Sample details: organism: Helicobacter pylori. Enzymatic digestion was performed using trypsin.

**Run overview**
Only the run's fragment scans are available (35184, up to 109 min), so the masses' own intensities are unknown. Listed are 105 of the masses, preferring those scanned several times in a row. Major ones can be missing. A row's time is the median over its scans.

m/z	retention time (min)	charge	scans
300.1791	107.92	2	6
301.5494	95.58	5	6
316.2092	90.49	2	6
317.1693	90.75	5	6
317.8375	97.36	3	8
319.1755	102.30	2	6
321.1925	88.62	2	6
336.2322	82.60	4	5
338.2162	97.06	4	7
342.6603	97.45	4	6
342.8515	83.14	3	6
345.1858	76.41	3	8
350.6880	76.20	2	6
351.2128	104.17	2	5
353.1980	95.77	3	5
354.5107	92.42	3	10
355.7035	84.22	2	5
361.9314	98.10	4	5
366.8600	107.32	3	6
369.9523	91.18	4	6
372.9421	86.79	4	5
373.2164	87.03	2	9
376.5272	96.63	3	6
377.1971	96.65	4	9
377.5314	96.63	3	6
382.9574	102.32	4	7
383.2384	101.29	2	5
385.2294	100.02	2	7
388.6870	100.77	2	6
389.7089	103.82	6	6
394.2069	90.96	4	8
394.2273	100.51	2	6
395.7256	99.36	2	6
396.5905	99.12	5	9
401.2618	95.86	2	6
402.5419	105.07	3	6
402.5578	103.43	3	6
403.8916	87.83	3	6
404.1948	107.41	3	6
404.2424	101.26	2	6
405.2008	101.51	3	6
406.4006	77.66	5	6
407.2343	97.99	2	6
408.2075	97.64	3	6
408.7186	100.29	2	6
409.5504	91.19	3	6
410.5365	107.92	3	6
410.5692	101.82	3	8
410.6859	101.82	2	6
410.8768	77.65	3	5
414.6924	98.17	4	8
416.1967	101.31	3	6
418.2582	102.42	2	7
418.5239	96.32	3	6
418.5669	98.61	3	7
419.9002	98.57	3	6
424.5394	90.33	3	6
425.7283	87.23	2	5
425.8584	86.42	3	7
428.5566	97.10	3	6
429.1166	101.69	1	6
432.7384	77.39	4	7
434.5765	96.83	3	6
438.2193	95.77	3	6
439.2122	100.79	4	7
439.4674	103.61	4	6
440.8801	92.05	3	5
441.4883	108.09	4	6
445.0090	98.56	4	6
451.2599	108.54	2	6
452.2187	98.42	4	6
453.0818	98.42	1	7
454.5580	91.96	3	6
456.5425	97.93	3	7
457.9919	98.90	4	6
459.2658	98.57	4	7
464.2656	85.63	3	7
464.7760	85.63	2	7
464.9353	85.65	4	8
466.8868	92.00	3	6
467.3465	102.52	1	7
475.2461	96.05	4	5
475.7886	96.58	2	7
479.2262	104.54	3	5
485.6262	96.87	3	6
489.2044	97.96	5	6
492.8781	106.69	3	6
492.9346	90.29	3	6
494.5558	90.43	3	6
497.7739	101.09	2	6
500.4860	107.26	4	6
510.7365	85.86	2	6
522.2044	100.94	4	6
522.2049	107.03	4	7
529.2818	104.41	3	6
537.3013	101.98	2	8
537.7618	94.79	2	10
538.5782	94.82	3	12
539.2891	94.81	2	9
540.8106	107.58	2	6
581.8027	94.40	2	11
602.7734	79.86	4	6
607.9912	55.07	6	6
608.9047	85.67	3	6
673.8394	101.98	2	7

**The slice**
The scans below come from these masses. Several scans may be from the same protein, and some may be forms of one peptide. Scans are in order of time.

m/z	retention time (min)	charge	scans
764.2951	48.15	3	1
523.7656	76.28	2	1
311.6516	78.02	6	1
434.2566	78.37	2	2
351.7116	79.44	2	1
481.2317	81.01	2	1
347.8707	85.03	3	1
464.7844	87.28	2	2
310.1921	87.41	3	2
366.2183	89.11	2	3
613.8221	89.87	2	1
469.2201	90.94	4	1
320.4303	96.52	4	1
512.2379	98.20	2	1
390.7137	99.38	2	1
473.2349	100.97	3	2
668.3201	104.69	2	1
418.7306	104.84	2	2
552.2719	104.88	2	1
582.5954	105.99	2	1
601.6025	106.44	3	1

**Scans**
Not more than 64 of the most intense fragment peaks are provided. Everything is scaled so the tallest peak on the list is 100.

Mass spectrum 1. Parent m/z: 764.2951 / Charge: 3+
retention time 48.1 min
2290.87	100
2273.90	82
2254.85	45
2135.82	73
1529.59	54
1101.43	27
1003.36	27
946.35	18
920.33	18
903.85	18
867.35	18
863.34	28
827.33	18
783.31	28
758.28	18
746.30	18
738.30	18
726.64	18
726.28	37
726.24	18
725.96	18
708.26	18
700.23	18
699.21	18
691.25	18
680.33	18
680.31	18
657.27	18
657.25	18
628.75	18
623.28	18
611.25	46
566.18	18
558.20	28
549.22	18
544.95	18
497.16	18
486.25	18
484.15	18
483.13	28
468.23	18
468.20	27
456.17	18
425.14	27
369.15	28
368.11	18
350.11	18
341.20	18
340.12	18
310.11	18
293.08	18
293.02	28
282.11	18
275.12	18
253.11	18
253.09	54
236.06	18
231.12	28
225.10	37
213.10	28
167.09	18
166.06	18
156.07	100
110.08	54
What each peak is: y1 +H (156.07); y4 +SDK (486.25); y5 +H (623.28); y6 +D (738.30); y7 +E (867.35); y10 2+ +HHD (628.75); y12 2+ +H[Carbamidomethyl]D (783.31); b2 +DH (253.09); b3 +D (368.11); b4 +D (483.13); b5 +K (611.25); b6 +D (726.28); b7 +H[Carbamidomethyl] (920.33); b17 (2135.82); y4-H2O (468.23); y9-H2O (1101.43); b3-H2O (350.11); b6-H2O (708.26); a2 (225.10); a3 (340.12); p-H2O 3+ (758.28); p (2290.87); internal-DH[Carbamidomethyl]D (425.14); internal-HDED (497.16)
ID: DHDDKDH[Carbamidomethyl]DHHDEDHSDKH
Reliability: speculative
Runners-up: DHDDKDHDHH[Carbamidomethyl]DEDHSDKH - speculative; DHDDKDHDH[Carbamidomethyl]HDEDHSDKH - speculative; DHDDKDHD[Carbamidomethyl]HHDEDHSDKH - speculative

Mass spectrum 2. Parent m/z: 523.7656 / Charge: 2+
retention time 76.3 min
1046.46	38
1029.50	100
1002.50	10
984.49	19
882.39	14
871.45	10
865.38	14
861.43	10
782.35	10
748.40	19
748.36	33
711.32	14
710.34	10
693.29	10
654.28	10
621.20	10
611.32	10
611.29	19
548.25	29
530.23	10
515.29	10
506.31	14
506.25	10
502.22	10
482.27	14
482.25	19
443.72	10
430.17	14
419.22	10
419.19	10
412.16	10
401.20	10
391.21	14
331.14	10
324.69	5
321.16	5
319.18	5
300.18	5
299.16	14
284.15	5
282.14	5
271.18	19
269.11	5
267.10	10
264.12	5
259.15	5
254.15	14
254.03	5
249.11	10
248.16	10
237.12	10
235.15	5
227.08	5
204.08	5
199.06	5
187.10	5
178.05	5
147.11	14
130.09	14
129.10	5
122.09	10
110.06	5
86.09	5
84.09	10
What each peak is: y1 +K (147.11); y2 +T (248.16); y3 +A (319.18); y4 +Y (482.25); y5 +E (611.29); y6 +H (748.36); y7 +L (861.43); b2 +[Carbamidomethyl]-QL (299.16); y1-H2O (129.10); y1-NH3 (130.09); b2-NH3 (282.14); b3-NH3 (419.22); b4-NH3 (548.25); b5-H2O (710.34); b5-NH3 (711.32); b6-NH3 (782.35); b7-H2O (882.39); a2 (271.18); internal-HEY-H2O (412.16); internal-HEY (430.17); L/I immonium (86.09)
ID: [Carbamidomethyl]-QLHEYATK
Reliability: fair

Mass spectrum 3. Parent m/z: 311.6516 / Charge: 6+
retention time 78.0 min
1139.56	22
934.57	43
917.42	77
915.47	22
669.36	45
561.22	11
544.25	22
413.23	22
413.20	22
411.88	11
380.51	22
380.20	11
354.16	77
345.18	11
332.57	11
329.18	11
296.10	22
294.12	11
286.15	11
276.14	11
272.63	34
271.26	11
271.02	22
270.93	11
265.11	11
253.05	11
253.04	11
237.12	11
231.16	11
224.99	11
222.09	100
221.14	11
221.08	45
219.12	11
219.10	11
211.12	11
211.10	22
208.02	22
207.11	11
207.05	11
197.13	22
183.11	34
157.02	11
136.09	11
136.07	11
What each peak is: no assignments
ID: unidentified

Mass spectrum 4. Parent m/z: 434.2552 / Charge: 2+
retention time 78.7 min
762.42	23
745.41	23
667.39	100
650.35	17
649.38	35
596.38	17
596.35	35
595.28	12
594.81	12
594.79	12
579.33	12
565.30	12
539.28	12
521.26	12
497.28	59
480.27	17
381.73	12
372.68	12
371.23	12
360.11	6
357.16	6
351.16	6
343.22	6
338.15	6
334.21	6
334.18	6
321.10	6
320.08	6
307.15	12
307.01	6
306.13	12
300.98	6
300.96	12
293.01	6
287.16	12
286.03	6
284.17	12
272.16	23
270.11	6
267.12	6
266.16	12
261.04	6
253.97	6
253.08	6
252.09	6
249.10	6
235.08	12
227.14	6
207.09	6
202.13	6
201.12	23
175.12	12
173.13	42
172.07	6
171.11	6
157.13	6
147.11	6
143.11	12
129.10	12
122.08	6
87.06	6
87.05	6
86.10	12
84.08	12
What each peak is: y1 +K (147.11); y2 +H (284.17); y4 +VN (497.28); y5 +V (596.35); y6 +A (667.39); b2 +SL (201.12); b3 +A (272.16); b4 +V (371.23); y1-H2O (129.10); y2-H2O (266.16); y4-NH3 (480.27); y5-NH3 (579.33); y6-NH3 (650.35); a2 (173.13); L/I immonium (86.10)
ID: SLAVVNHK
Reliability: firm

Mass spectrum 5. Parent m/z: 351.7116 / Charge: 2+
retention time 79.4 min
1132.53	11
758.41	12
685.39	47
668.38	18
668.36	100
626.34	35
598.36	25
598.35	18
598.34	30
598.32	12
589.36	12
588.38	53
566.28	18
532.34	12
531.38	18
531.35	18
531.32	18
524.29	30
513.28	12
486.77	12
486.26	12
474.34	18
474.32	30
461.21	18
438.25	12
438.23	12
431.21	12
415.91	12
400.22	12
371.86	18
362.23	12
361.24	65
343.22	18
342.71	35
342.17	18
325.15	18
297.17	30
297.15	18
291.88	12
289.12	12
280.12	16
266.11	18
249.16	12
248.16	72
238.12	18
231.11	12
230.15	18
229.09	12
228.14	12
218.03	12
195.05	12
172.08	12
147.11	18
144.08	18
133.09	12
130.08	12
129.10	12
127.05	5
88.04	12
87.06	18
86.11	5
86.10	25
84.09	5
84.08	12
What each peak is: y1 +K (147.11); y2 +T (248.16); y3 +I (361.24); y4 +I (474.32); y5 +G (531.35); y6 +G (588.38); b2 +NG (172.08); b3 +G (229.09); b4 +I (342.17); y1-H2O (129.10); y1-NH3 (130.08); y2-H2O (230.15); y3-H2O (343.22); b4-NH3 (325.15); b5-NH3 (438.23); a1 (87.06); a2 (144.08); p-H2O 2+ (342.71); K-NH3 immonium (84.08); L/I immonium (86.10); y2 M+1 (249.16)
ID: NGGIITK
Reliability: firm

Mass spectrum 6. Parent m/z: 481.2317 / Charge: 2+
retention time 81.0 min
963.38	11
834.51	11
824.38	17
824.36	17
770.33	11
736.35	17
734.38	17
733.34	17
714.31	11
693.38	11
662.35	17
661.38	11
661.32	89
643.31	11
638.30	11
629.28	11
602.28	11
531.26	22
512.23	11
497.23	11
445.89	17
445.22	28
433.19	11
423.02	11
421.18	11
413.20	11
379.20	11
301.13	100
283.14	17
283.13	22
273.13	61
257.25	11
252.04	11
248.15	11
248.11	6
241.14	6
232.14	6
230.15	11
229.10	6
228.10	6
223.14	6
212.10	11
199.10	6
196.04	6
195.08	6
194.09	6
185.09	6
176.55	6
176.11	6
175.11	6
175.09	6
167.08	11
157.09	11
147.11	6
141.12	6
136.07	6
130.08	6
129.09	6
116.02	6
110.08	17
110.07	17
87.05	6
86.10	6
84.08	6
What each peak is: y1 +K (147.11); y2 +T (248.15); y3 +M (379.20); y6 +PNA (661.32); y7 +Y (824.38); b2 +HY (301.13); b4 +PN (512.23); b6 +AM (714.31); y1-NH3 (130.08); y2-H2O (230.15); y6-H2O (643.31); b2-H2O (283.13); b4-NH3 2+ (248.11); a2 (273.13); internal-PN (212.10); N immonium (87.05); H immonium (110.07)
ID: HYPNAMTK
Reliability: firm

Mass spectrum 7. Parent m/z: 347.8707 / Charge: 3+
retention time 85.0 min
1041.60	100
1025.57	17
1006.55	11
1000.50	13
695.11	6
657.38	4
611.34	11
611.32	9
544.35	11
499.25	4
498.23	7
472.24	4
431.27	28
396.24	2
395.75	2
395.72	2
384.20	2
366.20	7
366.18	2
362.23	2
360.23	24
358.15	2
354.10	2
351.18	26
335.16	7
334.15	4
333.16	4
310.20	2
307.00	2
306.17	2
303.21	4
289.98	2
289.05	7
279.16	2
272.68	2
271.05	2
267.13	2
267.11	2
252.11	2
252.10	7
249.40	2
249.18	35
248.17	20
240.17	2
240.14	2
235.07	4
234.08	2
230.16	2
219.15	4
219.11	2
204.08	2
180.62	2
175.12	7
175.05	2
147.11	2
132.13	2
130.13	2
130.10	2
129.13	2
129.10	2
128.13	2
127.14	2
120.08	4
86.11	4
What each peak is: y1 +R (175.12); y2 +K (303.21); y3 +G (360.23); y3 2+ (180.62); y4 +A (431.27); y5 +L (544.35); y5 2+ (272.68); y7 2+ +VF (395.75); b2 +NH (252.11); b3 +V (351.18); b4 +F (498.23); b5 +L (611.32); b5 2+ (306.17); b3-H2O (333.16); b3-NH3 (334.15); p (1041.60); internal-HVF (384.20); F immonium (120.08)
ID: NHVFLAGKR
Reliability: firm

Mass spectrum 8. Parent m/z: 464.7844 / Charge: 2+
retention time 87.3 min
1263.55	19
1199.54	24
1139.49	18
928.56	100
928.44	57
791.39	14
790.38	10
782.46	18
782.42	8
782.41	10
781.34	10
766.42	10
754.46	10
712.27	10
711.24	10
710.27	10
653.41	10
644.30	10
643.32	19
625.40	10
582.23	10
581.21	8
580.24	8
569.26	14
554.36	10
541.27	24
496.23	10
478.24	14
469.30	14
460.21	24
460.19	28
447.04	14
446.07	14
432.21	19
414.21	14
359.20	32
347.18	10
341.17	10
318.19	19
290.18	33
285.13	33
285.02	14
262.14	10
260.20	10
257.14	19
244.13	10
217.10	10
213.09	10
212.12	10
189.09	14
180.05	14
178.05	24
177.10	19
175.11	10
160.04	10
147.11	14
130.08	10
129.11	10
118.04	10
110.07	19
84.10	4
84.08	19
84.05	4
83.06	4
What each peak is: y1 +K (147.11); y3 +AE (347.18); b4 (469.30); b6 +IA (653.41); b7 +E (782.46); y1-NH3 (130.08); y7-H2O (754.46); a1 (129.11); p (928.56); E-H2O immonium (84.05); K-NH3 immonium (84.08)
ID: RAIQIAEK
Reliability: good

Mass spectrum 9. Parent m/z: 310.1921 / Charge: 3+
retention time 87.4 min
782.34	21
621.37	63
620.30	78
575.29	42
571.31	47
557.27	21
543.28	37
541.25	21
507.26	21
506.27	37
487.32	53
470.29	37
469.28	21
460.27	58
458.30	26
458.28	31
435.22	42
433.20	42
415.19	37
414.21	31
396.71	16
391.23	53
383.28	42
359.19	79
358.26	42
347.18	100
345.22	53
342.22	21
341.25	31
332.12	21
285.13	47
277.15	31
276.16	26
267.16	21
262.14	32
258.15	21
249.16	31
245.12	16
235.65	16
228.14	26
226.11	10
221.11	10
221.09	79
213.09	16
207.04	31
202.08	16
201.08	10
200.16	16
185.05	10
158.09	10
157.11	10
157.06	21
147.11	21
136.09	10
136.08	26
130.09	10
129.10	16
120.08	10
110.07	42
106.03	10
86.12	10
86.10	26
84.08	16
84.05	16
What each peak is: y1 +K (147.11); y2 +E (276.16); y3 +A (347.18); y4 +I (460.27); b2 +RA (228.14); b4 +IQ (469.28); y1-H2O (129.10); y2-H2O (258.15); y5-NH3 (571.31); K-NH3 immonium (84.08)
ID: RAIQIAEK
Reliability: firm

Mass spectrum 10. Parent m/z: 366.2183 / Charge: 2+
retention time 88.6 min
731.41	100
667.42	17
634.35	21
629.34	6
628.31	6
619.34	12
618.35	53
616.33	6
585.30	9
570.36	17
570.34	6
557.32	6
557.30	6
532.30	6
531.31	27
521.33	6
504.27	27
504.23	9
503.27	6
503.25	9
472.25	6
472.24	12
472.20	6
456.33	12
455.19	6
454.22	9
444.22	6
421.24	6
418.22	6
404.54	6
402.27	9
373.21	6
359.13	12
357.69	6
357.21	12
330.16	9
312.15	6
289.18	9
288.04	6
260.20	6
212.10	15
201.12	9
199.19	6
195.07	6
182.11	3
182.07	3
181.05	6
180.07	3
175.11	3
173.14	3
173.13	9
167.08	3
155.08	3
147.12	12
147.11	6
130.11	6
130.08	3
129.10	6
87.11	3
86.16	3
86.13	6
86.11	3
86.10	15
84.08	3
What each peak is: y1 +K (147.12); y3 +AA (289.18); y4 +I (402.27); y5 +E (531.31); y6 +S (618.35); b2 +LS (201.12); b3 +E (330.16); b6 +IAA (585.30); y1-H2O (129.10); b3-H2O (312.15); a2 (173.13); a6 (557.32); p-H2O 2+ (357.21); p-NH3 2+ (357.69); K-NH3 immonium (84.08); L/I immonium (86.10)
ID: LSEIAAK
Reliability: firm

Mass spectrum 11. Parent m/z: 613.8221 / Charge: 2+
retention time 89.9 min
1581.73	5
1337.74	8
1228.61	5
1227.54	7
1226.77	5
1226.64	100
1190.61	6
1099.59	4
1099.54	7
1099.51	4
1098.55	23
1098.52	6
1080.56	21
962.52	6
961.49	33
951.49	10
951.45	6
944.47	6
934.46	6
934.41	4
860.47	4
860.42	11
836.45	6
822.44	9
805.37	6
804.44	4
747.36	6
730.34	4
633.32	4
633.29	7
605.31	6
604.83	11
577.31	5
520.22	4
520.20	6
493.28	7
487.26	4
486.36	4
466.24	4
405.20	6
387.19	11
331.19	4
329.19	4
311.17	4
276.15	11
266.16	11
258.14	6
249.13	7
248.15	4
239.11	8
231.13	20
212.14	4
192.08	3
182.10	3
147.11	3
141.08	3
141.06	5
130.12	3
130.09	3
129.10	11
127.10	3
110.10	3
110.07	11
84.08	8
What each peak is: y1 +K (147.11); y2 +E (276.15); y3 +E (405.20); y4 +D (520.22); y5 +L (633.32); y6 +N (747.36); y7 +L (860.42); y8 +T (961.49); y9 +H (1098.55); b2 +KH (266.16); b7 (822.44); b8 +E (951.49); b9 +E (1080.56); y1-H2O (129.10); y1-NH3 (130.09); y2-H2O (258.14); y3-H2O (387.19); y6-NH3 (730.34); y8-NH3 (944.47); b2-H2O (248.15); b2-NH3 (249.13); b5-NH3 (577.31); b7-H2O (804.44); b8-NH3 (934.46); p-H2O 2+ (604.83); p-NH3 2+ (605.31); p (1226.64); internal-HT (239.11); internal-TLN (329.19); internal-HTLN (466.24); K-NH3 immonium (84.08); H immonium (110.07); y9 M+1 (1099.54)
ID: KHTLNLDEEK
Reliability: firm

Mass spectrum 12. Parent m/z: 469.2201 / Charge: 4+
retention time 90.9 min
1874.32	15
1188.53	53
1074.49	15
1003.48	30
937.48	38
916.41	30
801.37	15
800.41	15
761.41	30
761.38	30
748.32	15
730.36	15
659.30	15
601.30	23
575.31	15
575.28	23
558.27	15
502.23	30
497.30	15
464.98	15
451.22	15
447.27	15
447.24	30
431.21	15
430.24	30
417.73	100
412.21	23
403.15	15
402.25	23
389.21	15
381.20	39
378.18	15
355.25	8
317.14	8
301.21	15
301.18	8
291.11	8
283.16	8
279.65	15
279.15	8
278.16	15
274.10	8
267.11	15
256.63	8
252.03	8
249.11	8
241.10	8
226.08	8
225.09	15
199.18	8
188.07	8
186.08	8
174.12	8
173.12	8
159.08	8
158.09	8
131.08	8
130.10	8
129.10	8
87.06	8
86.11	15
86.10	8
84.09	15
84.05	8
What each peak is: y2 +MK (278.16); y4 +SH (502.23); y5 +V (601.30); y6 +E (730.36); y7 +A (801.37); y8 +D (916.41); y9 +S (1003.48); y10 +A (1074.49); y11 +N (1188.53); b3 +KTA (301.18); b4 +E (430.24); b5 +Q (558.27); b5 2+ (279.65); b7 +QN (800.41); b4-H2O (412.21); p-NH3 4+ (464.98); internal-SDAE (403.15); E-H2O immonium (84.05)
ID: KTAEQQNASDAEVSHMK
Reliability: firm

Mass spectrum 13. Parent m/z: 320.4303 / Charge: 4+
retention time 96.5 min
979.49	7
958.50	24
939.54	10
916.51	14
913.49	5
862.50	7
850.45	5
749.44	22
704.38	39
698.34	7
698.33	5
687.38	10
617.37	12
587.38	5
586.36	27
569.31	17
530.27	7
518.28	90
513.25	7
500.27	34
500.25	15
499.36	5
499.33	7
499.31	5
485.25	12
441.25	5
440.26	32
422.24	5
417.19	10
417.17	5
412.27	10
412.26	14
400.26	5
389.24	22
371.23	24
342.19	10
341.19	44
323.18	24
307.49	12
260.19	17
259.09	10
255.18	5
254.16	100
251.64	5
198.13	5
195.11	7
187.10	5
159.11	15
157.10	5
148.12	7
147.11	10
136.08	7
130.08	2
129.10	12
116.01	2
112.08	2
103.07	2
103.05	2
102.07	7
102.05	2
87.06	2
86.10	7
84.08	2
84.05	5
What each peak is: y1 +K (147.11); y3 +RP (400.26); y4 +V (499.33); y5 +S (586.36); y6 +Y (749.44); y7 +I (862.50); b3 +KC[Carbamidomethyl]Q (417.19); b4 +I (530.27); b8 2+ (518.28); y1-H2O (129.10); y1-NH3 (130.08); b4-NH3 (513.25); K-NH3 immonium (84.08); L/I immonium (86.10); R-NH3 immonium (112.08); Y immonium (136.08)
ID: KC[Carbamidomethyl]QIYSVRPK
Reliability: firm
Further peaks fit a co-eluting peptide: RPSVEEIK (3+), giving b2 (254.16); y2 (260.19); b3 (341.19); y3 (389.24); b4 (440.26); b6 (698.34); y6 (704.38)

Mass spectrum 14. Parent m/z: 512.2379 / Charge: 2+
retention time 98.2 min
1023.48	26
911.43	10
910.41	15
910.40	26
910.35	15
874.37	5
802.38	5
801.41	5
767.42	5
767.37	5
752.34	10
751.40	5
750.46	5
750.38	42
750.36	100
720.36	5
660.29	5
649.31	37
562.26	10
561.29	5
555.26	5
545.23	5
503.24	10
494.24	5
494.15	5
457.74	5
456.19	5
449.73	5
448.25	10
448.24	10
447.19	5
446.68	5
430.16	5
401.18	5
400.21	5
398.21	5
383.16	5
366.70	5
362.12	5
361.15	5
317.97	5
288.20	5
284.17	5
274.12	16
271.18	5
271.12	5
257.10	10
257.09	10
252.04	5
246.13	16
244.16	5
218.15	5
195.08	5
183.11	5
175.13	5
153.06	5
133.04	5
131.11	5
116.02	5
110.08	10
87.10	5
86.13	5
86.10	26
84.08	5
What each peak is: y1 +R (175.13); y2 +I (288.20); y3 +C[Carbamidomethyl] (448.24); y4 +N (562.26); y5 +S (649.31); y6 +T (750.36); y7 +C[Carbamidomethyl] (910.40); b2 +IC[Carbamidomethyl] (274.12); y2-NH3 (271.18); y4-NH3 (545.23); y7-H2O 2+ (446.68); y7-NH3 2+ (447.19); a2 (246.13); p-H2O 2+ (503.24); p (1023.48); internal-SNC[Carbamidomethyl] (362.12)
ID: IC[Carbamidomethyl]TSNC[Carbamidomethyl]IR
Reliability: firm

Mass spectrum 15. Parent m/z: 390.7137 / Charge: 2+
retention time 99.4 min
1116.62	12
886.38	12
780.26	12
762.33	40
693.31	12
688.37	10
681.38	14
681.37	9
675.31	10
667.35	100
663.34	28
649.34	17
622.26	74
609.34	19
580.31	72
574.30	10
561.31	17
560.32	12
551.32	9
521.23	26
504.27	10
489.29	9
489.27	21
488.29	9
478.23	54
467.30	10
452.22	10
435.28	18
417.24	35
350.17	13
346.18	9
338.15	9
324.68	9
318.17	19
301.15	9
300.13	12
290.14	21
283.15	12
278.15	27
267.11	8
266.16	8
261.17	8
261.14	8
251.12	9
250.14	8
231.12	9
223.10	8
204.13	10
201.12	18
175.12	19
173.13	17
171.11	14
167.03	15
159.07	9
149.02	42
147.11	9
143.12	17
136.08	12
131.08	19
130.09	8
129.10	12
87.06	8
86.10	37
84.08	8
What each peak is: y1 +K (147.11); y2 +G (204.13); y3 +N (318.17); y4 +V (417.24); y5 +Y (580.31); y6 +S (667.35); b2 +IS (201.12); y1-H2O (129.10); y1-NH3 (130.09); y3-NH3 (301.15); y6-H2O (649.34); b3-H2O (346.18); a2 (173.13); internal-SYV (350.17); K-NH3 immonium (84.08); Y immonium (136.08)
ID: ISYVNGK
Reliability: firm

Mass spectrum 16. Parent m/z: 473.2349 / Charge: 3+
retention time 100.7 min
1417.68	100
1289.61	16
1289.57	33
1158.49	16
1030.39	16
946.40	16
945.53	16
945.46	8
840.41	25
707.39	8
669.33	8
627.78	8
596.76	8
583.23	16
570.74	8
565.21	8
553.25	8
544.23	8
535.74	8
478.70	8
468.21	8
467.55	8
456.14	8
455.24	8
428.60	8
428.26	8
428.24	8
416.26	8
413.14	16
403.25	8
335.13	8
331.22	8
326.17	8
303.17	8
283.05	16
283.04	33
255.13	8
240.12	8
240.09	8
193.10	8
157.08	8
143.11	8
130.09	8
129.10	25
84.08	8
What each peak is: y3 +AIK (331.22); y6 +FDN (707.39); y8 +TH (945.46); y9 2+ +C[Carbamidomethyl] (553.25); y10 2+ +S (596.76); y11 +P (1289.61); b9 2+ (544.23); b10 +A (1158.49); y1-H2O (129.10); y1-NH3 (130.09); y4-NH3 (428.26); b7-H2O (840.41); b8-NH3 2+ (478.70); b9-NH3 2+ (535.74); b10-H2O 2+ (570.74); b11-NH3 2+ (627.78); p-NH3 3+ (467.55); p (1417.68); K-NH3 immonium (84.08)
ID: KPSC[Carbamidomethyl]THFDNAIK
Reliability: firm

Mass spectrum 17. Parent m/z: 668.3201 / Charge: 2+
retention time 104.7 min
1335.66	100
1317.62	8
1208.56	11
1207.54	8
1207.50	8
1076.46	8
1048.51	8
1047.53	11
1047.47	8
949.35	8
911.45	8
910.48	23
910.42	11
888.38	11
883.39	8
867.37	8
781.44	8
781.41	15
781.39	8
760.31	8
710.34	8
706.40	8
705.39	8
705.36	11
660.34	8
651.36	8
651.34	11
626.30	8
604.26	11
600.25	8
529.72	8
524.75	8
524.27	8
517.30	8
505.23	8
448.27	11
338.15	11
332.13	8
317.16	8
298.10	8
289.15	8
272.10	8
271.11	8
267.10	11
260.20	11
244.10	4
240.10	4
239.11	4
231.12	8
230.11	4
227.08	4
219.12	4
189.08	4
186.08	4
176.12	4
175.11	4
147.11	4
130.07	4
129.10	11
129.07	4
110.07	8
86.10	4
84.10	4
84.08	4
What each peak is: y1 +K (147.11); y2 +L (260.20); y4 +ST (448.27); y7 +AFD (781.41); y8 +E (910.48); y9 +H (1047.53); y9 2+ (524.27); y10 +C[Carbamidomethyl] (1207.54); y10 2+ (604.26); b7 (888.38); b9 +ST (1076.46); y1-H2O (129.10); b2-NH3 (272.10); b9-H2O 2+ (529.72); p (1335.66); internal-HEA (338.15); H immonium (110.07)
ID: KC[Carbamidomethyl]HEAFDSTLK
Reliability: firm

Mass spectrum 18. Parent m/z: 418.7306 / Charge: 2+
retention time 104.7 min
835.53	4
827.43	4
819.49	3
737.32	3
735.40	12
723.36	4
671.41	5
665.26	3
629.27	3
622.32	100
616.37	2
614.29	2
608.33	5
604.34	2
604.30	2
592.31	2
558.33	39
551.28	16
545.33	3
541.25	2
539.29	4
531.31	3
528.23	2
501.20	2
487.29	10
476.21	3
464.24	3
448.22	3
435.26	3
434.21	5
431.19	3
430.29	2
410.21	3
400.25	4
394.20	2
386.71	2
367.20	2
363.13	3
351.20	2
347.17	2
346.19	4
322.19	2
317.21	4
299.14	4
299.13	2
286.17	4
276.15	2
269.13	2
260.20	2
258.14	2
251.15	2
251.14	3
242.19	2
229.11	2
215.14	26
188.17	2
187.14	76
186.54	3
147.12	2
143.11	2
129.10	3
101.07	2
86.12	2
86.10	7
What each peak is: y1 +K (147.12); y2 +L (260.20); y3 +G (317.21); y4 +M[Oxidation] (464.24); y5 +S (551.28); y5 2+ (276.15); y6 +A (622.32); y7 +L (735.40); b2 +TL (215.14); b3 +A (286.17); y1-H2O (129.10); y2-H2O (242.19); y4-CH4SO (400.25); y5-CH4SO (487.29); y6-H2O (604.30); y7-CH4SO (671.41); a2 (187.14); p-NH3 2+ (410.21); internal-ASM[Oxidation]G (363.13); L/I immonium (86.10)
ID: TLASM[Oxidation]GLK
Reliability: firm

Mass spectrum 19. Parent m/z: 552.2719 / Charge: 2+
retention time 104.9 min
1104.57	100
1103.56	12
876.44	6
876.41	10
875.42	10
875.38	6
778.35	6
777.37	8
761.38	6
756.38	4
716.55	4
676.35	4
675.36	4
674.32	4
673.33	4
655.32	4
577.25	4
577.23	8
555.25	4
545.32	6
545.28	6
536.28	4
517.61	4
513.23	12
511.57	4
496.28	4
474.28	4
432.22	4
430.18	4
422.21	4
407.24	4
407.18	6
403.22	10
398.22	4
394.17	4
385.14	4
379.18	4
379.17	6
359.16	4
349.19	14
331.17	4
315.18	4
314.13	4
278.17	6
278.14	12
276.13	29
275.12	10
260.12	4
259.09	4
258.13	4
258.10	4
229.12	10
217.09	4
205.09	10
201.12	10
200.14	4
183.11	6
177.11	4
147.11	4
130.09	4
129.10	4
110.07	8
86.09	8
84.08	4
What each peak is: y3 +LDR (403.22); y4 +A (474.28); y5 +A (545.32); y6 +E (674.32); y7 +S (761.38); y8 +N (875.42); b2 +VE (229.12); b4 +NS (430.18); a2 (201.12); L/I immonium (86.09); y8 M+1 (876.41); y8 M+1 (876.44)
ID: VENSEAALDR
Reliability: good

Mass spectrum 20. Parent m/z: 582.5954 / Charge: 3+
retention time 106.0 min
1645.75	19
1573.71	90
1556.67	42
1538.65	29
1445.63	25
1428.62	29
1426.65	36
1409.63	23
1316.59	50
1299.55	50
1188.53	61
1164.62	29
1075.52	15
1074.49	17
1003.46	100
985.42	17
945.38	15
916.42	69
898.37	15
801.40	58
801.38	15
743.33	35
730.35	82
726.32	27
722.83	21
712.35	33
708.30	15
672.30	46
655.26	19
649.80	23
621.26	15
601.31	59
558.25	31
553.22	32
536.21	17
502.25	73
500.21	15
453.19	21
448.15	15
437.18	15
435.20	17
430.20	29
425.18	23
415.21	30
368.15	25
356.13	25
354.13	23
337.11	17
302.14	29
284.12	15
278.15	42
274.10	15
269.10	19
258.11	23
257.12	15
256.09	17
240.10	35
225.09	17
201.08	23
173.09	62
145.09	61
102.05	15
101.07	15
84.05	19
Relative to scan 12, this peptide measures about 128.09 Da lighter. Shared peaks include that scan's y5, y6, y8, y9, y10 and y11. Shifted by that mass: that scan's b3 to 173.09 (b2 here), b5 to 430.20 (b4 here).
What each peak is: y2 +MK (278.15); y3 +H (415.21); y4 +S (502.25); y5 +V (601.31); y6 +E (730.35); y7 +A (801.40); y8 +D (916.42); y9 +S (1003.46); y10 +A (1074.49); y11 +N (1188.53); y12 +Q (1316.59); y13 2+ +Q (722.83); y14 +E (1573.71); b2 +TA (173.09); b3 +E (302.14); b4 +Q (430.20); b5 +Q (558.25); b6 +N (672.30); b7 +A (743.33); b9 +SD (945.38); y6-H2O (712.35); y9-H2O (985.42); y12-NH3 (1299.55); y12-H2O 2+ (649.80); y13-H2O (1426.65); y14-NH3 (1556.67); b3-H2O (284.12); b6-NH3 (655.26); b7-NH3 (726.32); a2 (145.09); internal-AE (201.08); internal-SH (225.09); internal-EQ-H2O (240.10); internal-ASD-H2O (256.09); internal-QQ (257.12); internal-EQ (258.11); internal-HM (269.10); internal-ASD (274.10); internal-SHM (356.13); internal-EQQN (500.21); Q immonium (101.07); E immonium (102.05)
ID: TAEQQNASDAEVSHMK
Reliability: firm

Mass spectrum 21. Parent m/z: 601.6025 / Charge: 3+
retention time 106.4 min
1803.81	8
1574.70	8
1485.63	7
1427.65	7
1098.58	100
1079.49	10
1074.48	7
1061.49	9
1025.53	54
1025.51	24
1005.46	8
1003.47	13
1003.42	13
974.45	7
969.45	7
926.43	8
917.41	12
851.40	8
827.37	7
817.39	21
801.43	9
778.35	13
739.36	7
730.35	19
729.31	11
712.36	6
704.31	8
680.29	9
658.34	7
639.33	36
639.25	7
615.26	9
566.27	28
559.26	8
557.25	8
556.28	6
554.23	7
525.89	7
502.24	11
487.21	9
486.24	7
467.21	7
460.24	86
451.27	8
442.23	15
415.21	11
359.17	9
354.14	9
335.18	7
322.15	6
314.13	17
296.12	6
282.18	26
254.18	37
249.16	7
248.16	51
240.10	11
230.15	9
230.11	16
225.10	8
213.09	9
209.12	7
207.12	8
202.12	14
What each peak is: y3 +HMK (415.21); y4 +S (502.24); y6 +EV (730.35); y10 (1074.48); b2 +[Carbamidomethyl]-TA (230.11); b4 +EQ (487.21); b5 +Q (615.26); b6 +N (729.31); y14-H2O 2+ (778.35); a2 (202.12)
ID: [Carbamidomethyl]-TAEQQNASDAEVSHMK
Reliability: tentative

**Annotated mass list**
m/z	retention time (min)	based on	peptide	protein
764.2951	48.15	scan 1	DHDDKDH[Carbamidomethyl]DHHDEDHSDKH (only a guess)	DUF1104 domain-containing protein (A0A7K1P0Q4), if the peptide is right
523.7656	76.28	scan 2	[Carbamidomethyl]-QLHEYATK (uncertain)	DUF1104 domain-containing protein (A0A7K1P0Q4), if the peptide is right
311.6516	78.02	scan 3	no label	-
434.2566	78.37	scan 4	SLAVVNHK	fumC
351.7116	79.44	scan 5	NGGIITK	Glutathione hydrolase proenzyme (A0A238GXH4)
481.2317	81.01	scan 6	HYPNAMTK	lepB
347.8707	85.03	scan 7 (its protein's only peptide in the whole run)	NHVFLAGKR	dapF (rests on one peptide)
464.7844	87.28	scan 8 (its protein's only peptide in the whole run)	RAIQIAEK	ispH (rests on one peptide)
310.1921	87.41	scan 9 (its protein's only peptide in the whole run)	RAIQIAEK	ispH (rests on one peptide)
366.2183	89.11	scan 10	LSEIAAK	gltA
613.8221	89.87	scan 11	KHTLNLDEEK	M3 family oligoendopeptidase (A0A7K1NZH6)
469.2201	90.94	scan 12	KTAEQQNASDAEVSHMK	DUF465 domain-containing protein (A0A024C2Q9)
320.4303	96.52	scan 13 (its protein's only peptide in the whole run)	KC[Carbamidomethyl]QIYSVRPK	HP_0274 (rests on one peptide)
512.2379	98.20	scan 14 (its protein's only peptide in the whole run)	IC[Carbamidomethyl]TSNC[Carbamidomethyl]IR	nuoI (rests on one peptide)
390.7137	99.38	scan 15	ISYVNGK	gltA
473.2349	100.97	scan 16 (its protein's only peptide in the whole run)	KPSC[Carbamidomethyl]THFDNAIK	Heme chaperone HemW (A0A438ZIF0) (rests on one peptide)
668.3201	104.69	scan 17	KC[Carbamidomethyl]HEAFDSTLK	Uncharacterized protein (A0AB73RHY1)
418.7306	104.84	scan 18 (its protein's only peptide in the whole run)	TLASM[Oxidation]GLK	3-oxoacyl-[acyl-carrier-protein] reductase (A0ABD6QWJ9) (rests on one peptide)
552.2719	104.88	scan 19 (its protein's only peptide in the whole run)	VENSEAALDR	a variant or close relative of Flagellar biosynthesis anti-sigma factor FlgM (A0A1V3AU39) (rests on one peptide)
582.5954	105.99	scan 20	TAEQQNASDAEVSHMK	DUF465 domain-containing protein (A0A024C2Q9)
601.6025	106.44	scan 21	[Carbamidomethyl]-TAEQQNASDAEVSHMK (only a guess)	DUF465 domain-containing protein (A0A024C2Q9), if the peptide is right

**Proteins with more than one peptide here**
- Scans 10 and 15: 2 peptides of Citrate synthase (gltA, P56062). These scans cover residues 56-62 and 345-351 of its 426 residues.
- Scans 12 and 20: 2 peptides of DUF465 domain-containing protein (AA973_05620, A0A024C2Q9). These scans cover residues 34-50 of its 76 residues. Scan 21 may belong here too.